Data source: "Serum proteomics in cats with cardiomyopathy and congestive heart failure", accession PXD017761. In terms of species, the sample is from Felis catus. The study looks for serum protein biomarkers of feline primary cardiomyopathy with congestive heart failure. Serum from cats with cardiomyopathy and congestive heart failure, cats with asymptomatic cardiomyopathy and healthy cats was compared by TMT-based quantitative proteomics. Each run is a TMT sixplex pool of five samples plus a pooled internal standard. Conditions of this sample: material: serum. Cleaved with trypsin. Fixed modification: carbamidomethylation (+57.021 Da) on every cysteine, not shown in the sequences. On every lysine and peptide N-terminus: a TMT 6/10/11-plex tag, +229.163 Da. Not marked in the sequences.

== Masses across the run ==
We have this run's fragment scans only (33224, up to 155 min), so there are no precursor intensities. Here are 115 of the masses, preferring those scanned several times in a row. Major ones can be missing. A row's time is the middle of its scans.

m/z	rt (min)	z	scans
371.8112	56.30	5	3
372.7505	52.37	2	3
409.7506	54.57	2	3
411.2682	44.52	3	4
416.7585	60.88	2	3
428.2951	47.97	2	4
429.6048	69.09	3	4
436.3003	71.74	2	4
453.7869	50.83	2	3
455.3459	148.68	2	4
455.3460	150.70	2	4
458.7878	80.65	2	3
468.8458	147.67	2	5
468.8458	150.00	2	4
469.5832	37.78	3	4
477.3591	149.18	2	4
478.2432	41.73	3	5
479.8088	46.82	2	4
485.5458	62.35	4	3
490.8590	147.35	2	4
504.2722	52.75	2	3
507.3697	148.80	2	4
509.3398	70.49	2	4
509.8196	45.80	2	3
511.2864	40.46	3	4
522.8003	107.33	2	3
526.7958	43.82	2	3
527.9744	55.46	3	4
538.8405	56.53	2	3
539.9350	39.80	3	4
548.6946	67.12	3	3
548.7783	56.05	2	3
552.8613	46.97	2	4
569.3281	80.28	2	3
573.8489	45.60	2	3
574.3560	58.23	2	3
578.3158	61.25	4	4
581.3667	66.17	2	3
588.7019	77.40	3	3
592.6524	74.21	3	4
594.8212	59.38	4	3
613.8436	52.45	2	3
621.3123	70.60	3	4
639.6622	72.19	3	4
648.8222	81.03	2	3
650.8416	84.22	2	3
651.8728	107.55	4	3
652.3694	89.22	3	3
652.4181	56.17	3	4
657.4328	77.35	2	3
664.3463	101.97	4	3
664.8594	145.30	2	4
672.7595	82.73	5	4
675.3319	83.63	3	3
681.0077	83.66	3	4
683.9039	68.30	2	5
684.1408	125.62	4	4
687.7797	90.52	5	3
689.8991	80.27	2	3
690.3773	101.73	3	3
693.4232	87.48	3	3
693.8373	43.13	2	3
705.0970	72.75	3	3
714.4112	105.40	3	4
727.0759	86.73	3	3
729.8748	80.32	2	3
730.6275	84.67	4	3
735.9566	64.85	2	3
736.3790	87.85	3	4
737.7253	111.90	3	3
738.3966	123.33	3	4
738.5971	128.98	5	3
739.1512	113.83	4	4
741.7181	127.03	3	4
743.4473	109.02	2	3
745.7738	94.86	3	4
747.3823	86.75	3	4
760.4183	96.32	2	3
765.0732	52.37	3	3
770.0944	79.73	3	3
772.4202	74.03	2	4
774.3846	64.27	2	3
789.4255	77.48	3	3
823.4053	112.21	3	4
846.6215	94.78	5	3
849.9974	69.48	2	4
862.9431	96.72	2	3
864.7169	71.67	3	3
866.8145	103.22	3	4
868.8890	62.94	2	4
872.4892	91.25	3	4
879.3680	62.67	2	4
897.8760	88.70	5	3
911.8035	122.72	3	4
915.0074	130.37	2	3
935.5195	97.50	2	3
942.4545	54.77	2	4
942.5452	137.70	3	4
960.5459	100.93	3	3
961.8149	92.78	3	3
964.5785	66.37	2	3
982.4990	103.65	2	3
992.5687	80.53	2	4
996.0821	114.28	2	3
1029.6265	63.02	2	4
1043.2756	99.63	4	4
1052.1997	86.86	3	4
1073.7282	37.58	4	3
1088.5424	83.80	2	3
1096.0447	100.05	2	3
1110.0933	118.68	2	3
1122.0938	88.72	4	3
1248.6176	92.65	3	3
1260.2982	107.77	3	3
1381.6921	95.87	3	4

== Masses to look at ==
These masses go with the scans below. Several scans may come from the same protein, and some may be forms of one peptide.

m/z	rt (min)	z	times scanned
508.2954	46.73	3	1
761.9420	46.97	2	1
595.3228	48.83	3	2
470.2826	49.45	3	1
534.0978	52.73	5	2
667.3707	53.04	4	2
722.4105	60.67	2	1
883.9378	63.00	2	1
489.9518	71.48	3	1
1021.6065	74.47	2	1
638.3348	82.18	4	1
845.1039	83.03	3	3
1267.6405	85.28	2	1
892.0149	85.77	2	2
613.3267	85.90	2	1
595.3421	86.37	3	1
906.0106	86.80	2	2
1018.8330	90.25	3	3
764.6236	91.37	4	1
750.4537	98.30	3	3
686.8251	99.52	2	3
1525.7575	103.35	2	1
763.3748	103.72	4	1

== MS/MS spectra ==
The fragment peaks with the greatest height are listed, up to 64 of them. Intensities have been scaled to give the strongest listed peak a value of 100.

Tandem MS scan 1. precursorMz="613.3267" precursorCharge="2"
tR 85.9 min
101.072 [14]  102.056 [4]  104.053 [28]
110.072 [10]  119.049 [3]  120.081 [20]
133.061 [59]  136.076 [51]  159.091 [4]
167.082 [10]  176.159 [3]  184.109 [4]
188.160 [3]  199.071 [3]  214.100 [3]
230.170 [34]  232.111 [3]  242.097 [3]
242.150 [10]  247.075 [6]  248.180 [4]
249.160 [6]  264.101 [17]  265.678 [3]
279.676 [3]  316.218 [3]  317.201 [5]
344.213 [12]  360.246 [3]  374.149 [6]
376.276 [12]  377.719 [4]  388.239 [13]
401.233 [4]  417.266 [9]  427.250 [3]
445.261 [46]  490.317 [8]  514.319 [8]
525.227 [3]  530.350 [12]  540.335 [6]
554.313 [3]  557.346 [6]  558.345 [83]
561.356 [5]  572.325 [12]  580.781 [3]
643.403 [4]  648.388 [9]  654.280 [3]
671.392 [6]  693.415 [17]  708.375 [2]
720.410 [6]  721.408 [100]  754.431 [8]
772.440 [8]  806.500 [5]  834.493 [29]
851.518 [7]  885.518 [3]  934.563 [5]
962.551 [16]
Ion assignments: y1 +N = 133.061; y2 +M = 264.101; b1 +N = 344.213; b2 +T = 445.261; b3 +L = 558.345; b4 +Y = 721.408; b5 +L = 834.493; b6 +Q = 962.551; y2-NH3 = 247.075; y3-H2O = 374.149; b2-H2O = 427.250; b3-H2O = 540.335; a1 = 316.218; a2 = 417.266; a3 = 530.350; a4 = 693.415; a5 = 806.500; a6 = 934.563; internal LQ = 242.150; imm. Q = 101.072; imm. M = 104.053; imm. Y = 136.076; cleaved tag = 230.170
Peptide: NTLYLQMN (prob. 75%) or NTIYLQMN (prob. 25%)
Protein: Ig-like domain-containing protein (A0ABI7Y1J8)

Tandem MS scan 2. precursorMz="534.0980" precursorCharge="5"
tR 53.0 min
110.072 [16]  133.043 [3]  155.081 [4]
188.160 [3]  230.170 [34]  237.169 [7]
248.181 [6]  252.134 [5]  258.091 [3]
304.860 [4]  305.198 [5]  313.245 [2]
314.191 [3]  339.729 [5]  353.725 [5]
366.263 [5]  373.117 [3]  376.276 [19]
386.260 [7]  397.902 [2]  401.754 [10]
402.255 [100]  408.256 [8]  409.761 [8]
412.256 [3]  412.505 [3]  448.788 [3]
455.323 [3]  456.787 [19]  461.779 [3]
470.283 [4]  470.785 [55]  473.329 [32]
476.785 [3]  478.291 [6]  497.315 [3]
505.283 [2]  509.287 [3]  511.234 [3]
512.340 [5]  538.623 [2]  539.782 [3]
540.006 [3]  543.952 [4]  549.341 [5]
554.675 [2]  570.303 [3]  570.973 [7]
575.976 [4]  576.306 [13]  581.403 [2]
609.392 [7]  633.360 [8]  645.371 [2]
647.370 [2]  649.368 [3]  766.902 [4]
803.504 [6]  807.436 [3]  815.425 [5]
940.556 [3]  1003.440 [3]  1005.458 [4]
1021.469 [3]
Ion assignments: -
Peptide: unknown

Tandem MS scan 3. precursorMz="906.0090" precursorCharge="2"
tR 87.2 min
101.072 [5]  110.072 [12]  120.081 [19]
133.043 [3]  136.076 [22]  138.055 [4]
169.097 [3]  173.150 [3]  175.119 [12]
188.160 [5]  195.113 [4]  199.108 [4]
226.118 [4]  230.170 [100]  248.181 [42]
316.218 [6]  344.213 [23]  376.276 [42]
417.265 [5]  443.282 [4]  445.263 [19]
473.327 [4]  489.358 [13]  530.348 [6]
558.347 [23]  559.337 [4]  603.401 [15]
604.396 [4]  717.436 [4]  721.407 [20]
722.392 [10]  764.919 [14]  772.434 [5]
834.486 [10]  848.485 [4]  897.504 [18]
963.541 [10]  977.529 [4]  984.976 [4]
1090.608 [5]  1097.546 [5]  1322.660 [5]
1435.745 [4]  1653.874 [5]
Ion assignments: y1 +K = 376.276; y2 +L = 489.358; y3 +N = 603.401; y4 +N = 717.436; y5 +M = 848.485; y6 +Q[Deamidated] = 977.529; y7 +L = 1090.608; b1 +N = 344.213; b2 +T = 445.263; b3 +L = 558.347; b4 +Y = 721.407; b5 +L = 834.486; b6 +Q[Deamidated] = 963.541; b9 +MNN = 1322.660; b10 +L = 1435.745; a1 = 316.218; a2 = 417.265; a3 = 530.348; p-NH3^2+ = 897.504; imm. Y = 136.076; cleaved tag = 230.170
Peptide: NTLYLQ[Deamidated]MNNLK (prob. 99%)
Protein: a variant or close relative of Ig-like domain-containing protein (A0ABI7Y1J8)

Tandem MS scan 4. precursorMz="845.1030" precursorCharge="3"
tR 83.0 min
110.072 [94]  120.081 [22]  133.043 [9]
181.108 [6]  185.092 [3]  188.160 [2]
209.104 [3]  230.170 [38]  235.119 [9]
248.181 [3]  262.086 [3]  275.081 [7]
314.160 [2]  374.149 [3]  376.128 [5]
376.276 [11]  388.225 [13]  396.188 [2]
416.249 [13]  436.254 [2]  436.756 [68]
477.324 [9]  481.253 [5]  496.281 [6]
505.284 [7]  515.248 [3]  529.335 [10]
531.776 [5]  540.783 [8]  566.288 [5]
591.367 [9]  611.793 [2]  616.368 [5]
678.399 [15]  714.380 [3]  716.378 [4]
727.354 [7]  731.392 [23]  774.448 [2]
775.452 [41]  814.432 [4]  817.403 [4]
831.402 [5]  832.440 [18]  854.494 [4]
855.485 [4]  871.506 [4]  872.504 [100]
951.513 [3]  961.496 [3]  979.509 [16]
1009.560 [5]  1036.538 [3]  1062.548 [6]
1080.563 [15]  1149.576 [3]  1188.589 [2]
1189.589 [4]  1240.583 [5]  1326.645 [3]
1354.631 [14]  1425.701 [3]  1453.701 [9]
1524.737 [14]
Ion assignments: y1 +K = 376.276; y2 +T = 477.324; y3 +N = 591.367; y4 +S = 678.399; y5 +P = 775.452; y5^2+ = 388.225; y6 +P = 872.504; y6^2+ = 436.756; y7 +H = 1009.560; y7^2+ = 505.284; b1 +W = 416.249; b2 +L = 529.335; b3 +S = 616.368; b4 +D = 731.392; b5 +T = 832.440; b6 +F = 979.509; b7 +T = 1080.563; b8 +C = 1240.583; b9 +N = 1354.631; b10 +V = 1453.701; b11 +A = 1524.737; b12^2+ +H = 831.402; y6-H2O = 854.494; y6-NH3 = 855.485; y7-H2O^2+ = 496.281; b5-H2O = 814.432; b6-H2O = 961.496; b7-H2O = 1062.548; a6 = 951.513; a10 = 1425.701; internal AH-CO = 181.108; internal PS = 185.092; internal AH = 209.104; internal HP = 235.119; internal TC = 262.086; internal CN = 275.081; internal CNV = 374.149; internal TCN = 376.128; internal PPSN = 396.188; imm. H = 110.072; imm. F = 120.081; imm. C(cam) = 133.043; cleaved tag = 230.170
Peptide: WLSDTFTCNVAHPPSNTK (prob. 99%)
Protein: a variant or close relative of Ig-like domain-containing protein (A0ABI7Y1J8)

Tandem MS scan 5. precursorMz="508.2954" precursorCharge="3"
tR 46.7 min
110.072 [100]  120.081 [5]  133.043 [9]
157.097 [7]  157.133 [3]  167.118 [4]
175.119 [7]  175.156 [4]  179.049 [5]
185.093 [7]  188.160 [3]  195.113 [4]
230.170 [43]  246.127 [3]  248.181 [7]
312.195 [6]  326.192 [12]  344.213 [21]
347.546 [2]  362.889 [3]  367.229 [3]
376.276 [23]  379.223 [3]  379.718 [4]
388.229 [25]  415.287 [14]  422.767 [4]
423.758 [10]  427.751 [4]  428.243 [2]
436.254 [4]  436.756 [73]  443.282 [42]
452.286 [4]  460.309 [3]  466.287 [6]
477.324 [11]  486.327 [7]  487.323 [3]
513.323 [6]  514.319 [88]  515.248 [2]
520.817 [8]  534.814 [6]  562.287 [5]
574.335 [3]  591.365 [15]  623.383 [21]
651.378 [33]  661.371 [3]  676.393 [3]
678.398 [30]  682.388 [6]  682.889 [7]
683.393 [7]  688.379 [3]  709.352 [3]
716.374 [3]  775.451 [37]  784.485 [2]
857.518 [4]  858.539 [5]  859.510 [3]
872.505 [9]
Against scan 4, the neutral mass is about 1010.42 Da lighter. Recurring here: that scan's y1, y2, y3, y4, y5, y5^2+, y6 and y6^2+. Moved by the same mass, divided by the ion's charge: scan 4's b9 to 344.213 (b1 here), b10 to 443.282 (b2 here), b11 to 514.319 (b3 here), b12^2+ to 326.192 (b4^2+ here).
Ion assignments: y1 +K = 376.276; y2 +T = 477.324; y3 +N = 591.365; y4 +S = 678.398; y5 +P = 775.451; y5^2+ = 388.229; y6 +P = 872.505; y6^2+ = 436.756; b1 +N = 344.213; b2 +V = 443.282; b3 +A = 514.319; b4 +H = 651.378; b4^2+ = 326.192; y3-NH3 = 574.335; y4-NH3 = 661.371; y5-H2O^2+ = 379.223; y5-NH3^2+ = 379.718; y6-H2O^2+ = 427.751; y6-NH3^2+ = 428.243; a2 = 415.287; a3 = 486.327; a4 = 623.383; internal PS-CO = 157.097; internal PP-CO = 167.118; internal PS = 185.093; internal PP = 195.113; imm. H = 110.072; cleaved tag = 230.170
Peptide: NVAHPPSNTK (prob. 99%)
Protein: Ig-like domain-containing protein (A0ABI7Y1J8)

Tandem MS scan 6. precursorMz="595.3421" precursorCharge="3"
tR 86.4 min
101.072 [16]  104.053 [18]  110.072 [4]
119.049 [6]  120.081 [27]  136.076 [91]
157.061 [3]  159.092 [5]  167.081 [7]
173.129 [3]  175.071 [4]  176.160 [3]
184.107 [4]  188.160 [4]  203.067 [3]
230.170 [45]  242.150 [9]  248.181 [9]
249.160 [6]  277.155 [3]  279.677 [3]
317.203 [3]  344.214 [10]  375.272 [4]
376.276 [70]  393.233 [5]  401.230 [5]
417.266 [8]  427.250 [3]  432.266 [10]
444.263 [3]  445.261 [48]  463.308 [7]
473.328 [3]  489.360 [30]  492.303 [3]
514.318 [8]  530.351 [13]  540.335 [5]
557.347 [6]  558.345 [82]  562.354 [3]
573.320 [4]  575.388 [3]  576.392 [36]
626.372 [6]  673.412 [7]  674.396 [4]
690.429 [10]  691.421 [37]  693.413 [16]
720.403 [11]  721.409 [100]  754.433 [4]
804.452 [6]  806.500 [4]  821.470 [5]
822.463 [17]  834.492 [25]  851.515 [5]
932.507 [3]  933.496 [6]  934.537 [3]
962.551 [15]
Ion assignments: y1 +K = 376.276; y2 +L = 489.360; y3 +S = 576.392; y4 +D = 691.421; y5 +M = 822.463; b1 +N = 344.214; b2 +T = 445.261; b3 +L = 558.345; b4 +Y = 721.409; b5 +L = 834.492; b6 +Q = 962.551; y4-H2O = 673.412; y4-NH3 = 674.396; y5-H2O = 804.452; y6-H2O = 932.507; y6-NH3 = 933.496; b2-H2O = 427.250; b3-H2O = 540.335; a2 = 417.266; a3 = 530.351; a4 = 693.413; a5 = 806.500; internal DS-CO = 175.071; internal DS = 203.067; internal LQ = 242.150; internal LY-CO = 249.160; internal LY = 277.155; imm. Q = 101.072; imm. M = 104.053; imm. Y = 136.076; cleaved tag = 230.170
Peptide: NTLYLQMDSLK (prob. 85%) or something unlisted (prob. 15%)
Protein: IgH variable region (A0A291NGY3)

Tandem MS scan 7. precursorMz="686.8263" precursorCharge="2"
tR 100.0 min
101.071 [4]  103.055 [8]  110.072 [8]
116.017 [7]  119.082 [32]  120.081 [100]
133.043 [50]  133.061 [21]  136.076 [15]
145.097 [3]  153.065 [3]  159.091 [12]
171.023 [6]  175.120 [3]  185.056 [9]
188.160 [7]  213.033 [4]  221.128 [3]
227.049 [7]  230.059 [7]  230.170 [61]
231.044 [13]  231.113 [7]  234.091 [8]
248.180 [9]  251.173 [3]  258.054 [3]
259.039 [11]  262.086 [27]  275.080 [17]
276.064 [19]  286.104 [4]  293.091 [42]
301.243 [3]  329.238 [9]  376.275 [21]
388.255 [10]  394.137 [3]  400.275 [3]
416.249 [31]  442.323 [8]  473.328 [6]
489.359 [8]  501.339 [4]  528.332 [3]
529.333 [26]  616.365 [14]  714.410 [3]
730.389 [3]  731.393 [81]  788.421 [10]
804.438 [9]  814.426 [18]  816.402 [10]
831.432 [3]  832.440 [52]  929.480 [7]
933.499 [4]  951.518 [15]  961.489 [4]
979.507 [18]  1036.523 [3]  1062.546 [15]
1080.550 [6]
Compared with scan 4, this peptide measures about 1160.65 Da lighter. Shared peaks include scan 4's b1, b2, b3, b4, b5, b6 and b7.
Ion assignments: y1 +N = 133.061; y2 +C = 293.091; y3 +T = 394.137; b1 +W = 416.249; b2 +L = 529.333; b3 +S = 616.365; b4 +D = 731.393; b5 +T = 832.440; b6 +F = 979.507; b7 +T = 1080.550; y2-H2O = 275.080; y2-NH3 = 276.064; b5-H2O = 814.426; b6-H2O = 961.489; b7-H2O = 1062.546; a1 = 388.255; a2 = 501.339; a6 = 951.518; internal TC-CO = 234.091; internal TC = 262.086; imm. F = 120.081; imm. C(cam) = 133.043; imm. W = 159.091; cleaved tag = 230.170
Peptide: WLSDTFTCN (prob. 99%)
Protein: a variant or close relative of Ig-like domain-containing protein (A0ABI7Y1J8)

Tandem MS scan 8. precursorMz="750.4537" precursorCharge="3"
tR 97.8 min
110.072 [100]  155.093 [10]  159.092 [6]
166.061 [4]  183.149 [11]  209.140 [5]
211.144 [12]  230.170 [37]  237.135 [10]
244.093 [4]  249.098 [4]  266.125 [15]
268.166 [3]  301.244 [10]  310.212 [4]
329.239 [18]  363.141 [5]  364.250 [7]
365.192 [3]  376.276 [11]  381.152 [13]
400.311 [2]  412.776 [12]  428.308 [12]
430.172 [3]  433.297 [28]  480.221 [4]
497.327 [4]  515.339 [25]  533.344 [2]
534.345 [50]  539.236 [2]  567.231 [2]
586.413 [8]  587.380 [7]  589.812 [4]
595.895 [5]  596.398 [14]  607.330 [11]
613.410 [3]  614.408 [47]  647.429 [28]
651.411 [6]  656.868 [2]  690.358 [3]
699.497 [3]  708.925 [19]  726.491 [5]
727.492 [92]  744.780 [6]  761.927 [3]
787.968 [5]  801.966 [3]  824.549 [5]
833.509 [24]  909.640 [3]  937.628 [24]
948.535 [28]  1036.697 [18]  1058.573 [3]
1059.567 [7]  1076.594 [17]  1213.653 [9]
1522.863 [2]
Ion assignments: y1 +K = 376.276; y2 +G = 433.297; y3 +T = 534.345; y4 +L = 647.429; y5 +W = 833.509; y6 +D = 948.535; y7 +Q = 1076.594; y8 +H = 1213.653; y8^2+ = 607.330; y9^2+ +V = 656.868; y11 +PI = 1522.863; y11^2+ = 761.927; b1 +V = 329.239; b2 +V = 428.308; b3 +S = 515.339; b4 +V = 614.408; b5 +L = 727.492; b6 +P = 824.549; b7 +I = 937.628; b8 +V = 1036.697; b9^2+ +H = 587.380; b10^2+ +Q = 651.411; b11^2+ +D = 708.925; b12^2+ +W = 801.966; y7-NH3 = 1059.567; b3-H2O = 497.327; b4-H2O = 596.398; a1 = 301.244; a2 = 400.311; a4 = 586.413; a5 = 699.497; a7 = 909.640; p-NH3^3+ = 744.780; internal LP-CO = 183.149; internal VH-CO = 209.140; internal LP = 211.144; internal VH = 237.135; internal QD = 244.093; internal HQ = 266.125; internal VLP = 310.212; internal VHQ = 365.192; internal HQD = 381.152; internal QDW = 430.172; internal VHQD = 480.221; internal HQDW = 567.231; internal PIVHQD = 690.358; imm. H = 110.072; imm. W = 159.092; cleaved tag = 230.170
Peptide: VVSVLPIVHQDWLTGK (prob. 99%)
Protein: a variant or close relative of Ig-like domain-containing protein (A0ABI7Y1J8)

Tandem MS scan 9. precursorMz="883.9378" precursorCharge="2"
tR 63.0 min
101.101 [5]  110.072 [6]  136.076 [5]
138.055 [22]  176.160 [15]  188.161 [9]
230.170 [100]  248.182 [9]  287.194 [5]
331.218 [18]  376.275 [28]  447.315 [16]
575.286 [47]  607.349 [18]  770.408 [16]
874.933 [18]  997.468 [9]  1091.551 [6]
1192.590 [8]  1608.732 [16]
Ion assignments: y1 +K = 376.275; y2 +A = 447.315; y3 +C = 607.349; y4 +Y = 770.408; y7 +GTY = 1091.551; y8 +T = 1192.590; b1 +T = 331.218; b3 +ED = 575.286; b7 = 997.468; p-H2O^2+ = 874.933; imm. Y = 136.076; cleaved tag = 230.170
Peptide: TEDTGTYYCAK (prob. 99%)
Protein: a variant or close relative of Ig-like domain-containing protein (A0ABI7Y1J8)

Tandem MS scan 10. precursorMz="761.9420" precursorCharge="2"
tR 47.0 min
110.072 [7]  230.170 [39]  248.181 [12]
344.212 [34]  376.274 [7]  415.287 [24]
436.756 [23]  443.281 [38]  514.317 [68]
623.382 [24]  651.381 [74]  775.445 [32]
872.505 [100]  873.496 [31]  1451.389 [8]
The same neutral mass as scan 5, at another charge and at about the same time. Shared peaks include that scan's b1, b2, b3, b4, y1, y5, y6 and y6^2+.
Ion assignments: y1 +K = 376.274; y5 = 775.445; y6 +P = 872.505; y6^2+ = 436.756; b1 +N = 344.212; b2 +V = 443.281; b3 +A = 514.317; b4 +H = 651.381; a2 = 415.287; a4 = 623.382; imm. H = 110.072; cleaved tag = 230.170
Peptide: NVAHPPSNTK (prob. 99%)
Protein: Ig-like domain-containing protein (A0ABI7Y1J8)

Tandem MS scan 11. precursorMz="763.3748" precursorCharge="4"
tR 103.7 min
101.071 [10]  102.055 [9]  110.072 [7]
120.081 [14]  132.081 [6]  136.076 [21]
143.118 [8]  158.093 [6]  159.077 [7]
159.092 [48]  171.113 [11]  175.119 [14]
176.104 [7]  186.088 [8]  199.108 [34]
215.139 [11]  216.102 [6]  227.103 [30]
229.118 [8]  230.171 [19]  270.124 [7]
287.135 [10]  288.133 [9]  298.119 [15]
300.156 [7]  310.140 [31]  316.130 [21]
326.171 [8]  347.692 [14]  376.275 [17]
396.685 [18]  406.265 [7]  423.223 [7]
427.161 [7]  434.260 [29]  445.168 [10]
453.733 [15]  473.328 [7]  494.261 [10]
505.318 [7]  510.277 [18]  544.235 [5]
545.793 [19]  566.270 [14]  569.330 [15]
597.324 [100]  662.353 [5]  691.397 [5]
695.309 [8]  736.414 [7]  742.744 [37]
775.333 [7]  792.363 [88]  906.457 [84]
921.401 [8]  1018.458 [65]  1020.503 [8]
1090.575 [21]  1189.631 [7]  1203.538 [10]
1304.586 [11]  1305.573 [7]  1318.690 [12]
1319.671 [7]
Ion assignments: y1 +R = 175.119; y4 +NNY = 566.270; y5 +E = 695.309; y6 +P = 792.363; y6^2+ = 396.685; y7 +E = 921.401; y8 +P = 1018.458; y10 +GQ = 1203.538; y11 +T = 1304.586; b2 +GF = 434.260; b3 +Y = 597.324; b6 +PPD = 906.457; b8 +IA = 1090.575; b10 +VE = 1318.690; y1-NH3 = 158.093; y6-NH3 = 775.333; a2 = 406.265; a3 = 569.330; internal AV-CO = 143.118; internal TG = 159.077; internal AV = 171.113; internal GQ = 186.088; internal PE-CO = 199.108; internal IT = 215.139; internal PE = 227.103; internal DI = 229.118; internal TGQ = 287.135; internal EW-CO = 288.133; internal EW-H2O = 298.119; internal DIA = 300.156; internal PPD = 310.140; internal EW = 316.130; internal PDI = 326.171; internal PPDI = 423.223; internal PPDIA = 494.261; imm. Q = 101.071; imm. E = 102.055; imm. F = 120.081; imm. Y = 136.076; imm. W = 159.092; cleaved tag = 230.171
Peptide: GFYPPDIAVEWEITGQPEPENNYR (prob. 99%)
Protein: a variant or close relative of Ig-like domain-containing protein (A0ABI7Y1J8)

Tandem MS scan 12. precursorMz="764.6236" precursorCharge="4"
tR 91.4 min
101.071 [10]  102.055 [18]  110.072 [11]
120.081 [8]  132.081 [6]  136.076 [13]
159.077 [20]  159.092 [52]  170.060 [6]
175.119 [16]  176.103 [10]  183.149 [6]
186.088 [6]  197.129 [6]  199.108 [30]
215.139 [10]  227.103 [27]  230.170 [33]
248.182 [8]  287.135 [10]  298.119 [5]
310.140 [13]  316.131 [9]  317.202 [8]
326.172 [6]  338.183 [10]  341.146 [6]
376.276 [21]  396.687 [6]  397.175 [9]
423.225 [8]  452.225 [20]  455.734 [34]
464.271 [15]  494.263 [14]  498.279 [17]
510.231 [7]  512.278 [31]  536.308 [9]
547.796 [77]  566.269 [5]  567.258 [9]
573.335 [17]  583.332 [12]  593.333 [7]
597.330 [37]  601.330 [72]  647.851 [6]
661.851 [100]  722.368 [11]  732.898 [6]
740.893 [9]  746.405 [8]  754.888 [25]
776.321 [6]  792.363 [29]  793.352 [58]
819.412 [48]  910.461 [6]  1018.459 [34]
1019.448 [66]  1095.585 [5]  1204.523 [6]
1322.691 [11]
Ion assignments: y1 +R = 175.119; y2 +Y = 338.183; y3 +N = 452.225; y4 +N[Deamidated] = 567.258; y6 +PE = 793.352; y6^2+ = 397.175; y8 +PE = 1019.448; y8^2+ = 510.231; y10 +GQ = 1204.523; b1 +S = 317.202; b2 +F = 464.271; b3 +H = 601.330; b6 +PPD = 910.461; b6^2+ = 455.734; b7^2+ +I = 512.278; b8^2+ +A = 547.796; b9^2+ +V = 597.330; b10 +E = 1322.691; b10^2+ = 661.851; b11^2+ +W = 754.888; b12^2+ +E = 819.412; y6-NH3 = 776.321; a3 = 573.335; internal TG = 159.077; internal GQ = 186.088; internal IT-H2O = 197.129; internal PE-CO = 199.108; internal IT = 215.139; internal PE = 227.103; internal TGQ = 287.135; internal EW-H2O = 298.119; internal PPD = 310.140; internal EW = 316.131; internal PDI = 326.172; internal PPDI = 423.225; internal PPDIA = 494.263; internal PPDIAV = 593.333; imm. Q = 101.071; imm. E = 102.055; imm. H = 110.072; imm. F = 120.081; imm. Y = 136.076; imm. W = 159.092; cleaved tag = 230.170
Peptide: SFHPPDIAVEWEITGQPEPEN[Deamidated]NYR (prob. 90%)
Protein: a variant or close relative of Ig-like domain-containing protein (A0ABI7Y1J8)

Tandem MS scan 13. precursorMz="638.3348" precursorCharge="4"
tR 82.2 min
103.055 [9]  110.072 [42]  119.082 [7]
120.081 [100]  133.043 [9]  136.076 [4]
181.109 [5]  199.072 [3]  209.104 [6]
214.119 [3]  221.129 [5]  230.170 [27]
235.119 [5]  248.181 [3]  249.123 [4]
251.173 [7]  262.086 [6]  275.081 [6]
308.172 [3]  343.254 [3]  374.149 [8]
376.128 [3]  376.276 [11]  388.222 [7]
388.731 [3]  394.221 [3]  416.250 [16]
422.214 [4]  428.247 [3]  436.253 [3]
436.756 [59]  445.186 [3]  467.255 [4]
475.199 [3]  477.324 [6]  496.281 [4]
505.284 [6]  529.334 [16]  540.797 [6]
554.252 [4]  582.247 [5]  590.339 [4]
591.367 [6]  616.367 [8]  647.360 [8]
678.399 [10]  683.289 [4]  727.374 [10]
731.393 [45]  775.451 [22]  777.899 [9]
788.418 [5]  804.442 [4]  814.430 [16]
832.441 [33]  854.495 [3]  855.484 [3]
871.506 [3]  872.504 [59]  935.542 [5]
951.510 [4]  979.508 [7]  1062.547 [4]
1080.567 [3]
Ion assignments: y1 +K = 376.276; y2 +T = 477.324; y3 +N = 591.367; y4 +S = 678.399; y5 +P = 775.451; y6 +P = 872.504; y6^2+ = 436.756; y7^2+ +H = 505.284; y9^2+ +VA = 590.339; y10^2+ +N = 647.360; y11^2+ +C = 727.374; y12^2+ +T = 777.899; b1 +W = 416.250; b2 +L = 529.334; b3 +S = 616.367; y6-H2O = 854.495; y6-NH3 = 855.484; y6-NH3^2+ = 428.247; y7-H2O^2+ = 496.281; internal AH-CO = 181.109; internal AH = 209.104; internal NV = 214.119; internal TF-CO = 221.129; internal HP = 235.119; internal TF = 249.123; internal TC = 262.086; internal CN = 275.081; internal VAH = 308.172; internal CNV = 374.149; internal TCN = 376.128; internal NVAH = 422.214; internal CNVA = 445.186; internal TCNV = 475.199; imm. H = 110.072; imm. F = 120.081; imm. C(cam) = 133.043; cleaved tag = 230.170
Peptide: WLSETFTCNVAHPPSNTK with an M+3 precursor (prob. 99%)
Protein: Ig-like domain-containing protein (A0ABI7Y1J8)

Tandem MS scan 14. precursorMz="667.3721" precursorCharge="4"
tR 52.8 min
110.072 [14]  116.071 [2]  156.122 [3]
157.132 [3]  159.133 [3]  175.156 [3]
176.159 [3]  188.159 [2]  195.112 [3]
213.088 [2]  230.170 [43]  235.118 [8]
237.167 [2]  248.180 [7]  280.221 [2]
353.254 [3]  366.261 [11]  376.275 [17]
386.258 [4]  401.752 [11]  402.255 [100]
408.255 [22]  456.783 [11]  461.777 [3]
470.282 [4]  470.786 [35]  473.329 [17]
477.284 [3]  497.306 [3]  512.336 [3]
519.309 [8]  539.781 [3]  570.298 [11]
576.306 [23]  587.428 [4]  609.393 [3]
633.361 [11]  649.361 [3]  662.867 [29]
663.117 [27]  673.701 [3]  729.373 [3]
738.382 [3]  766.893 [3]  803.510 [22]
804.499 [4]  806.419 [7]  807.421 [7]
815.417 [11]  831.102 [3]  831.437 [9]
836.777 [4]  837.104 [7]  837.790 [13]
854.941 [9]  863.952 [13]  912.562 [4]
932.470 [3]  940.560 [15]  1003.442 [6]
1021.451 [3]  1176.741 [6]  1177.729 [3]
Ion assignments: y1 +K = 376.275; y2 +P = 473.329; y2^2+ = 237.167; y3 +C = 633.361; y6 +P[Oxidation]CD = 1021.451; y8^2+ +PK = 738.382; y9^2+ +G = 766.893; y10^2+ +P = 815.417; y11^2+ +P = 863.952; y11^3+ = 576.306; y12^2+ +H = 932.470; b1 +K = 587.428; b3 +TD = 803.510; b3^2+ = 402.255; b4 +H = 940.560; b4^2+ = 470.786; b5^2+ +P = 519.309; y6-H2O = 1003.442; y8-H2O^2+ = 729.373; y10-H2O^2+ = 806.419; y11-H2O^2+ = 854.941; b4-H2O^2+ = 461.777; a4 = 912.562; p-H2O^4+ = 662.867; p-NH3^4+ = 663.117; internal PP = 195.112; internal HP = 235.118; internal GPK = 512.336; internal PGPK = 609.393; imm. H = 110.072; cleaved tag = 230.170
Peptide: KTDHPPGPKP[Oxidation]CDCPK (prob. 60%) or KTDHPP[Oxidation]GPKPCDCPK (prob. 10%) or something unlisted (prob. 30%)
Protein: Ig-like domain-containing protein (A0ABI7Y1J8), if the peptide is right

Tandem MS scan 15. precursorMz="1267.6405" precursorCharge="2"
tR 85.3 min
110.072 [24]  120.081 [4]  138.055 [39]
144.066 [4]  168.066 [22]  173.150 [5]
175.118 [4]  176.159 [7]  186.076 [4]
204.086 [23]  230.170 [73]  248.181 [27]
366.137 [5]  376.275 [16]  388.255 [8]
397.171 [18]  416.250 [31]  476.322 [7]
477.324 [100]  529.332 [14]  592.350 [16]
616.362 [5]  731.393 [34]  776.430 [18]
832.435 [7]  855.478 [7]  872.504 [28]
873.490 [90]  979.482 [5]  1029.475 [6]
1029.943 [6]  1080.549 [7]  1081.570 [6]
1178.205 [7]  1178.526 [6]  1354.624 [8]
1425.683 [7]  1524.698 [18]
Against scan 4, the neutral mass is about 0.98 Da heavier. Shared peaks include scan 4's b2, b3, b4, b5, b7, b9, y1 and y2. Moved by the same mass: that scan's y3 to 592.350, y5 to 776.430, y6 to 873.490.
Ion assignments: y1 +K = 376.275; y2 +T = 477.324; y3 +N[Deamidated] = 592.350; y5 +PS = 776.430; y6 +P = 873.490; y8 +AH = 1081.570; b1 +W = 416.250; b2 +L = 529.332; b3 +S = 616.362; b4 +D = 731.393; b5 +T = 832.435; b7 +FT = 1080.549; b9 +CN = 1354.624; b16^2+ = 1029.475; y6-H2O = 855.478; a1 = 388.255; internal PPSN[Deamidated] = 397.171; imm. H = 110.072; imm. F = 120.081; cleaved tag = 230.170
Peptide: WLSDTFTCNVAHPPSN[Deamidated]TK (prob. 99%)
Protein: a variant or close relative of Ig-like domain-containing protein (A0ABI7Y1J8)

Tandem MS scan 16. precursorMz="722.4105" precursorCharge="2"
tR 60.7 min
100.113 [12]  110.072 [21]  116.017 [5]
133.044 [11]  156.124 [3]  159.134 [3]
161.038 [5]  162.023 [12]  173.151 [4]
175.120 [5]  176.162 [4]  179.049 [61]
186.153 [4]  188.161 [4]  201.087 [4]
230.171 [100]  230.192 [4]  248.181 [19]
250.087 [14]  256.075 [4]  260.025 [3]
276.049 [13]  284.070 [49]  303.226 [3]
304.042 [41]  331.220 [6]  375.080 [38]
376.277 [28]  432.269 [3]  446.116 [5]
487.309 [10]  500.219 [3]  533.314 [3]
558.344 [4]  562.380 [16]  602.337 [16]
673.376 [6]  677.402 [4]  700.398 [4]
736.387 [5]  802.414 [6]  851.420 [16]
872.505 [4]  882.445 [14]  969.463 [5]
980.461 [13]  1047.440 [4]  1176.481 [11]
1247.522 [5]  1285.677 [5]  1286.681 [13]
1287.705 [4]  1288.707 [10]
Ion assignments: y1 +K = 376.277; y3 +SV = 562.380; y4 +D = 677.402; b1 +T = 331.220; b2 +T = 432.269; b3 +T = 533.314; b6 +YAD = 882.445; b7 +S = 969.463; a1 = 303.226; cleaved tag = 230.171
Peptide: TTTYADSVK (prob. 90%)
Protein: a variant or close relative of Ig-like domain-containing protein (A0ABI7Y1J8)

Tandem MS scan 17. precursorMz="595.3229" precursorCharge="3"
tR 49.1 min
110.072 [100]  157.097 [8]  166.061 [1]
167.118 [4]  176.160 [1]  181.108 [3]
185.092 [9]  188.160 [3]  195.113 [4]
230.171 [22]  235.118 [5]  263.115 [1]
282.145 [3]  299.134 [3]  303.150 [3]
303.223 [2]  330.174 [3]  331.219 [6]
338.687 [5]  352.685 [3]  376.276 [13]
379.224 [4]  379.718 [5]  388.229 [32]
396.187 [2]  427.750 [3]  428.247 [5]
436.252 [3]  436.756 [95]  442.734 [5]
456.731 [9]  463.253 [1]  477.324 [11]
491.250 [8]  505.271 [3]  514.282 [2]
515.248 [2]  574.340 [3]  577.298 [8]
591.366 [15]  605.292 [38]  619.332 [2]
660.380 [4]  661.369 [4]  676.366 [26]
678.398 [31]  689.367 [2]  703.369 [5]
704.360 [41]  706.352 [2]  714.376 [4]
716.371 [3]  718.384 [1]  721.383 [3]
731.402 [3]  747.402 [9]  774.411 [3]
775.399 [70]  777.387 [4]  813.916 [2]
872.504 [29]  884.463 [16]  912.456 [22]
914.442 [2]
Against scan 10, the neutral mass is about 261.08 Da heavier. Recurring here: that scan's y1, y6 and y6^2+. Moved by the same mass: scan 10's b1 to 605.292 (b3 here), b2 to 704.360 (b4 here), b3 to 775.399 (b5 here), b4 to 912.456 (b6 here).
Ion assignments: y1 +K = 376.276; y2 +T = 477.324; y3 +N = 591.366; y4 +S = 678.398; y5^2+ +P = 388.229; y6 +P = 872.504; y6^2+ = 436.756; b1 +T = 331.219; b2 +C = 491.250; b3 +N = 605.292; b4 +V = 704.360; b5 +A = 775.399; b6 +H = 912.456; b6^2+ = 456.731; y3-NH3 = 574.340; y4-NH3 = 661.369; y5-H2O^2+ = 379.224; y5-NH3^2+ = 379.718; y6-H2O^2+ = 427.750; y6-NH3^2+ = 428.247; a1 = 303.223; a2 = 463.253; a3 = 577.298; a4 = 676.366; a5 = 747.402; a6 = 884.463; internal PS-CO = 157.097; internal PP-CO = 167.118; internal PS = 185.092; internal PP = 195.113; internal HP = 235.118; internal PPS = 282.145; internal PSN = 299.134; internal PPSN = 396.187; imm. H = 110.072; cleaved tag = 230.171
Peptide: TCNVAHPPSNTK (prob. 99%)
Protein: Ig-like domain-containing protein (A0ABI7Y1J8)

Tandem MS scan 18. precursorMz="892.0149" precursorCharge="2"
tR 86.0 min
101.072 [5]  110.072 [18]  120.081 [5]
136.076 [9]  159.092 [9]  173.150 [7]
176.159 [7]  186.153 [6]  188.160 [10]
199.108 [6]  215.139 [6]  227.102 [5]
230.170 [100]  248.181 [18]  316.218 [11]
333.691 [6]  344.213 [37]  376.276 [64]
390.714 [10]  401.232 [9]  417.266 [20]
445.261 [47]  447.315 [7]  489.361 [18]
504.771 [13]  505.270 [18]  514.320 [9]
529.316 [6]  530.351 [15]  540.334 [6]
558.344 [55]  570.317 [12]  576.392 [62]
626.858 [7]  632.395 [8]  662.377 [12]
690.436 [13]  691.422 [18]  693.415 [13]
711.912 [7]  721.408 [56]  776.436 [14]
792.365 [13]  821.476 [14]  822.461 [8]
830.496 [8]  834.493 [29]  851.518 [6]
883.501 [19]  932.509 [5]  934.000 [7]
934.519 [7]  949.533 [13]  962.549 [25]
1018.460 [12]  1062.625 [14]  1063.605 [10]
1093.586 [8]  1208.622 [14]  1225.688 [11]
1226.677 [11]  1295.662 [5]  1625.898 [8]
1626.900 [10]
Ion assignments: y1 +K = 376.276; y2 +L = 489.361; y3 +S = 576.392; y4 +N = 690.436; y5 +M = 821.476; y6 +Q = 949.533; y7 +L = 1062.625; y8 +Y = 1225.688; b1 +N = 344.213; b2 +T = 445.261; b3 +L = 558.344; b4 +Y = 721.408; b5 +L = 834.493; b6 +Q = 962.549; b7 +M = 1093.586; y6-NH3 = 932.509; b3-H2O = 540.334; a1 = 316.218; a2 = 417.266; a3 = 530.351; a4 = 693.415; p-NH3^2+ = 883.501; internal TL = 215.139; imm. Q = 101.072; imm. Y = 136.076; cleaved tag = 230.170
Peptide: NTLYLQMNSLK (prob. 95%)
Protein: Ig-like domain-containing protein (A0ABI7Y1J8)

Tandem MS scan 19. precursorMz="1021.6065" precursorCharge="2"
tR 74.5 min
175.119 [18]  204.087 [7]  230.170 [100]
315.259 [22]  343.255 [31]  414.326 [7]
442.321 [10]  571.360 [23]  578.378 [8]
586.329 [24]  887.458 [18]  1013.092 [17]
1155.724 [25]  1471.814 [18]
Ion assignments: y1 +R = 175.119; y6 = 586.329; y9 +LVK = 1155.724; y9^2+ = 578.378; y13 = 1471.814; b1 +L = 343.255; b2 +V = 442.321; b3 +E = 571.360; b7 = 887.458; a1 = 315.259; a2 = 414.326; p-NH3^2+ = 1013.092; cleaved tag = 230.170
Peptide: LVESGGDLVKPGGSLR (prob. 90%)
Protein: Ig-like domain-containing protein (A0ABI7Y1J8)

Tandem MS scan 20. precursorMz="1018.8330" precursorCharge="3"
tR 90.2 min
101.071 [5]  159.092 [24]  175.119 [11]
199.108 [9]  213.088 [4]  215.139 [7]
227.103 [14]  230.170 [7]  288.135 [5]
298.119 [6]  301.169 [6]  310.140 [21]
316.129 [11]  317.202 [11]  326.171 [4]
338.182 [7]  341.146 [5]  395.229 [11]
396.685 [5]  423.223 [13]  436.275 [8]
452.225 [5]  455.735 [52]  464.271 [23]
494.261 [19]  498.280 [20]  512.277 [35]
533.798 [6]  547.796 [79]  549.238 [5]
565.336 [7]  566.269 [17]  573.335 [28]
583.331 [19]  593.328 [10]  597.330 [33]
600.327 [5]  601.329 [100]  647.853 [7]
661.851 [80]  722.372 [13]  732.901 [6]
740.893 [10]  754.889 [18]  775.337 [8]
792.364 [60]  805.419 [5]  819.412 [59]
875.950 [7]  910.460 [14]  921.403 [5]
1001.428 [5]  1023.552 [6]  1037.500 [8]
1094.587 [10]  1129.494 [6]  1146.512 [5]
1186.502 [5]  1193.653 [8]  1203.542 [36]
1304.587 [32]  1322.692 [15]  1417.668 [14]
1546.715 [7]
Relative to scan 12, the neutral mass is about 0.99 Da lighter. Shared peaks include that scan's b9^2+, b10, b10^2+, b11^2+, b12^2+, y1, y2 and y3. Moved by the same mass, divided by the ion's charge: scan 12's y4 to 566.269, y6 to 792.364, y6^2+ to 396.685, y10 to 1203.542.
Ion assignments: y1 +R = 175.119; y2 +Y = 338.182; y3 +N = 452.225; y4 +N = 566.269; y6 +PE = 792.364; y6^2+ = 396.685; y7 +E = 921.403; y9 +QP = 1146.512; y10 +G = 1203.542; y11 +T = 1304.587; y12 +I = 1417.668; y13 +E = 1546.715; b1 +S = 317.202; b2 +F = 464.271; b3 +H = 601.329; b3^2+ = 301.169; b6 +PPD = 910.460; b6^2+ = 455.735; b7 +I = 1023.552; b7^2+ = 512.277; b8 +A = 1094.587; b8^2+ = 547.796; b9 +V = 1193.653; b9^2+ = 597.330; b10 +E = 1322.692; b10^2+ = 661.851; b11^2+ +W = 754.889; b12^2+ +E = 819.412; b13^2+ +I = 875.950; y4-NH3 = 549.238; y6-NH3 = 775.337; y8-NH3 = 1001.428; y9-NH3 = 1129.494; y10-NH3 = 1186.502; a2 = 436.275; a3 = 573.335; internal PE-CO = 199.108; internal PD = 213.088; internal IT = 215.139; internal PE = 227.103; internal EW-CO = 288.135; internal EW-H2O = 298.119; internal PPD = 310.140; internal EW = 316.129; internal PDI = 326.171; internal PEN = 341.146; internal PPDI = 423.223; internal PPDIA = 494.261; internal PPDIAV = 593.328; imm. Q = 101.071; imm. W = 159.092; cleaved tag = 230.170
Peptide: SFHPPDIAVEWEITGQPEPENNYR (prob. 99%)
Protein: a variant or close relative of Ig-like domain-containing protein (A0ABI7Y1J8)

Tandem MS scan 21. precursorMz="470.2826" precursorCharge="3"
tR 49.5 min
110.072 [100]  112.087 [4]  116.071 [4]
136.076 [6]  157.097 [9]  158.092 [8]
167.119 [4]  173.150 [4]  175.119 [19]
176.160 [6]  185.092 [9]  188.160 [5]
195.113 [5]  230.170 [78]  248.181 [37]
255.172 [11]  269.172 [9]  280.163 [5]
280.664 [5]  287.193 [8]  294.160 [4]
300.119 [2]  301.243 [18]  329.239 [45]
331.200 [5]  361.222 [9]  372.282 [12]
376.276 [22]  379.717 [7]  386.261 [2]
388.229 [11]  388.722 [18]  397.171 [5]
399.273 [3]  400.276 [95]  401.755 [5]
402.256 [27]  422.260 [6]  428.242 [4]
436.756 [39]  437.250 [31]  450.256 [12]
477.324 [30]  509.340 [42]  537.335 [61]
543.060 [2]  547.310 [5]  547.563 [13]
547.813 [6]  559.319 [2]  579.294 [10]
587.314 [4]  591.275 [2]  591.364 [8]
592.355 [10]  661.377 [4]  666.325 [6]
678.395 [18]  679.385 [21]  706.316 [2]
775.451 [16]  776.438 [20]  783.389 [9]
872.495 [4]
Against scan 5, the neutral mass is about 114.04 Da lighter. Shared peaks include scan 5's y1, y2, y3, y4, y5, y5^2+ and y6^2+. Shifted by that mass, divided by the ion's charge: scan 5's b2 to 329.239 (b1 here), b3 to 400.276 (b2 here), b4 to 537.335 (b3 here), b4^2+ to 269.172 (b3^2+ here).
Ion assignments: y1 +K = 376.276; y2 +T = 477.324; y3 +N = 591.364; y4 +S = 678.395; y5 +P = 775.451; y5^2+ = 388.229; y6^2+ +P = 436.756; b1 +V = 329.239; b2 +A = 400.276; b3 +H = 537.335; b3^2+ = 269.172; y4-NH3 = 661.377; y5-NH3^2+ = 379.717; y6-NH3^2+ = 428.242; a1 = 301.243; a2 = 372.282; a3 = 509.340; internal PS-CO = 157.097; internal PP-CO = 167.119; internal PS = 185.092; internal PP = 195.113; imm. H = 110.072; cleaved tag = 230.170
Peptide: VAHPPSNTK (prob. 99%)
Protein: Ig-like domain-containing protein (A0ABI7Y1J8)

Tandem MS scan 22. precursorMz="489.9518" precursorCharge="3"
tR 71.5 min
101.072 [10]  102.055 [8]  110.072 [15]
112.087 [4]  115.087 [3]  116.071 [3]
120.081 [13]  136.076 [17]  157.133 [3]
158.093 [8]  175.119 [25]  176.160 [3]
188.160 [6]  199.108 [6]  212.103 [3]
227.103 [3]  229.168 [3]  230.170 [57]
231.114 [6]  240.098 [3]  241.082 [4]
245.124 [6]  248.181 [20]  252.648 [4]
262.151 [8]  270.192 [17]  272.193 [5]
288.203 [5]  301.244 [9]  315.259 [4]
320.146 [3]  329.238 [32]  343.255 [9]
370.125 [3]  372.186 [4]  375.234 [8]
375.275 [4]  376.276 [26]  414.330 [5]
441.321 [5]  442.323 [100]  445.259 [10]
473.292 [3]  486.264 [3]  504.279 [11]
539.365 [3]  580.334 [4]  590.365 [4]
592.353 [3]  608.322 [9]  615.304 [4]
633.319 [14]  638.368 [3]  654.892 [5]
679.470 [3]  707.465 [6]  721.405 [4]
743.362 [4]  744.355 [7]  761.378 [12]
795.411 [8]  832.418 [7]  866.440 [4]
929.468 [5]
Ion assignments: y1 +R = 175.119; y2 +S = 262.151; y3 +L = 375.234; y4 +E = 504.279; y5 +E = 633.319; y6 +Q = 761.378; y7 +A = 832.418; y8 +P = 929.468; b1 +V = 329.238; b2 +L = 442.323; b5 +PPA = 707.465; y1-NH3 = 158.093; y2-NH3 = 245.124; y4-H2O = 486.264; y5-H2O = 615.304; y6-H2O = 743.362; y6-NH3 = 744.355; y6-H2O^2+ = 372.186; a1 = 301.244; a2 = 414.330; a5 = 679.470; imm. Q = 101.072; imm. E = 102.055; imm. R-NH3 = 112.087; cleaved tag = 230.170
Peptide: VLPPAQEELSR (prob. 99%)
Protein: a variant or close relative of Ig-like domain-containing protein (A0ABI7Y1J8)

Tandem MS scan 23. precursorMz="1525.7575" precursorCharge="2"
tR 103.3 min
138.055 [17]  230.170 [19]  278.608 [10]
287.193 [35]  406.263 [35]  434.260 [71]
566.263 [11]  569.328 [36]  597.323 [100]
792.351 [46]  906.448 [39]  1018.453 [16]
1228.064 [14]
The same neutral mass as scan 11, at another charge and at about the same time. Recurring here: that scan's b2, b3, b6, y4, y6 and y8.
Ion assignments: y4 = 566.263; y6 +PE = 792.351; y8 +PE = 1018.453; b1 +G = 287.193; b2 +F = 434.260; b3 +Y = 597.323; b6 +PPD = 906.448; a2 = 406.263; a3 = 569.328; cleaved tag = 230.170
Peptide: GFYPPDIAVEWEITGQPEPENNYR (prob. 90%)
Protein: a variant or close relative of Ig-like domain-containing protein (A0ABI7Y1J8)

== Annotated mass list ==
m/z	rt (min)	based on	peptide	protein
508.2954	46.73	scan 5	NVAHPPSNTK	Ig-like domain-containing protein (A0ABI7Y1J8)
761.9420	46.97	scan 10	NVAHPPSNTK	Ig-like domain-containing protein (A0ABI7Y1J8)
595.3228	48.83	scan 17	TCNVAHPPSNTK	Ig-like domain-containing protein (A0ABI7Y1J8)
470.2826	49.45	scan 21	VAHPPSNTK	Ig-like domain-containing protein (A0ABI7Y1J8)
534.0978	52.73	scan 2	unlabelled	-
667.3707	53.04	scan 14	KTDHPPGPKP[Oxidation]CDCPK (uncertain)	Ig-like domain-containing protein (A0ABI7Y1J8), if the peptide is right
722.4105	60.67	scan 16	TTTYADSVK	a variant or close relative of Ig-like domain-containing protein (A0ABI7Y1J8)
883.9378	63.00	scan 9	TEDTGTYYCAK	a variant or close relative of Ig-like domain-containing protein (A0ABI7Y1J8)
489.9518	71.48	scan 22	VLPPAQEELSR	a variant or close relative of Ig-like domain-containing protein (A0ABI7Y1J8)
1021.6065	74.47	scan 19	LVESGGDLVKPGGSLR	Ig-like domain-containing protein (A0ABI7Y1J8)
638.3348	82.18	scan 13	WLSETFTCNVAHPPSNTK with an M+3 precursor	Ig-like domain-containing protein (A0ABI7Y1J8)
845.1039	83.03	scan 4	WLSDTFTCNVAHPPSNTK	a variant or close relative of Ig-like domain-containing protein (A0ABI7Y1J8)
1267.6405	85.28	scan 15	WLSDTFTCNVAHPPSN[Deamidated]TK	a variant or close relative of Ig-like domain-containing protein (A0ABI7Y1J8)
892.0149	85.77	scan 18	NTLYLQMNSLK	Ig-like domain-containing protein (A0ABI7Y1J8)
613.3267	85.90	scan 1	NTLYLQMN (I or L uncertain)	Ig-like domain-containing protein (A0ABI7Y1J8)
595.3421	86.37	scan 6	NTLYLQMDSLK	IgH variable region (A0A291NGY3)
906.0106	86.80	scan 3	NTLYLQ[Deamidated]MNNLK	a variant or close relative of Ig-like domain-containing protein (A0ABI7Y1J8)
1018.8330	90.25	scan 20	SFHPPDIAVEWEITGQPEPENNYR	a variant or close relative of Ig-like domain-containing protein (A0ABI7Y1J8)
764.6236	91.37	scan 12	SFHPPDIAVEWEITGQPEPEN[Deamidated]NYR	a variant or close relative of Ig-like domain-containing protein (A0ABI7Y1J8)
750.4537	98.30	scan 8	VVSVLPIVHQDWLTGK	a variant or close relative of Ig-like domain-containing protein (A0ABI7Y1J8)
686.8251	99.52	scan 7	WLSDTFTCN	a variant or close relative of Ig-like domain-containing protein (A0ABI7Y1J8)
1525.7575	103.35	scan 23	GFYPPDIAVEWEITGQPEPENNYR	a variant or close relative of Ig-like domain-containing protein (A0ABI7Y1J8)
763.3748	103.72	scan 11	GFYPPDIAVEWEITGQPEPENNYR	a variant or close relative of Ig-like domain-containing protein (A0ABI7Y1J8)

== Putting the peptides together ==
- Scans 1, 3, 4, 5, 7, 8, 9, 10, 11, 12, 13, 15, 16, 17, 18, 19, 20, 21, 22 and 23: 16 peptides of Ig-like domain-containing protein (A0ABI7Y1J8) or of its close relatives. Scan 14 may belong here too.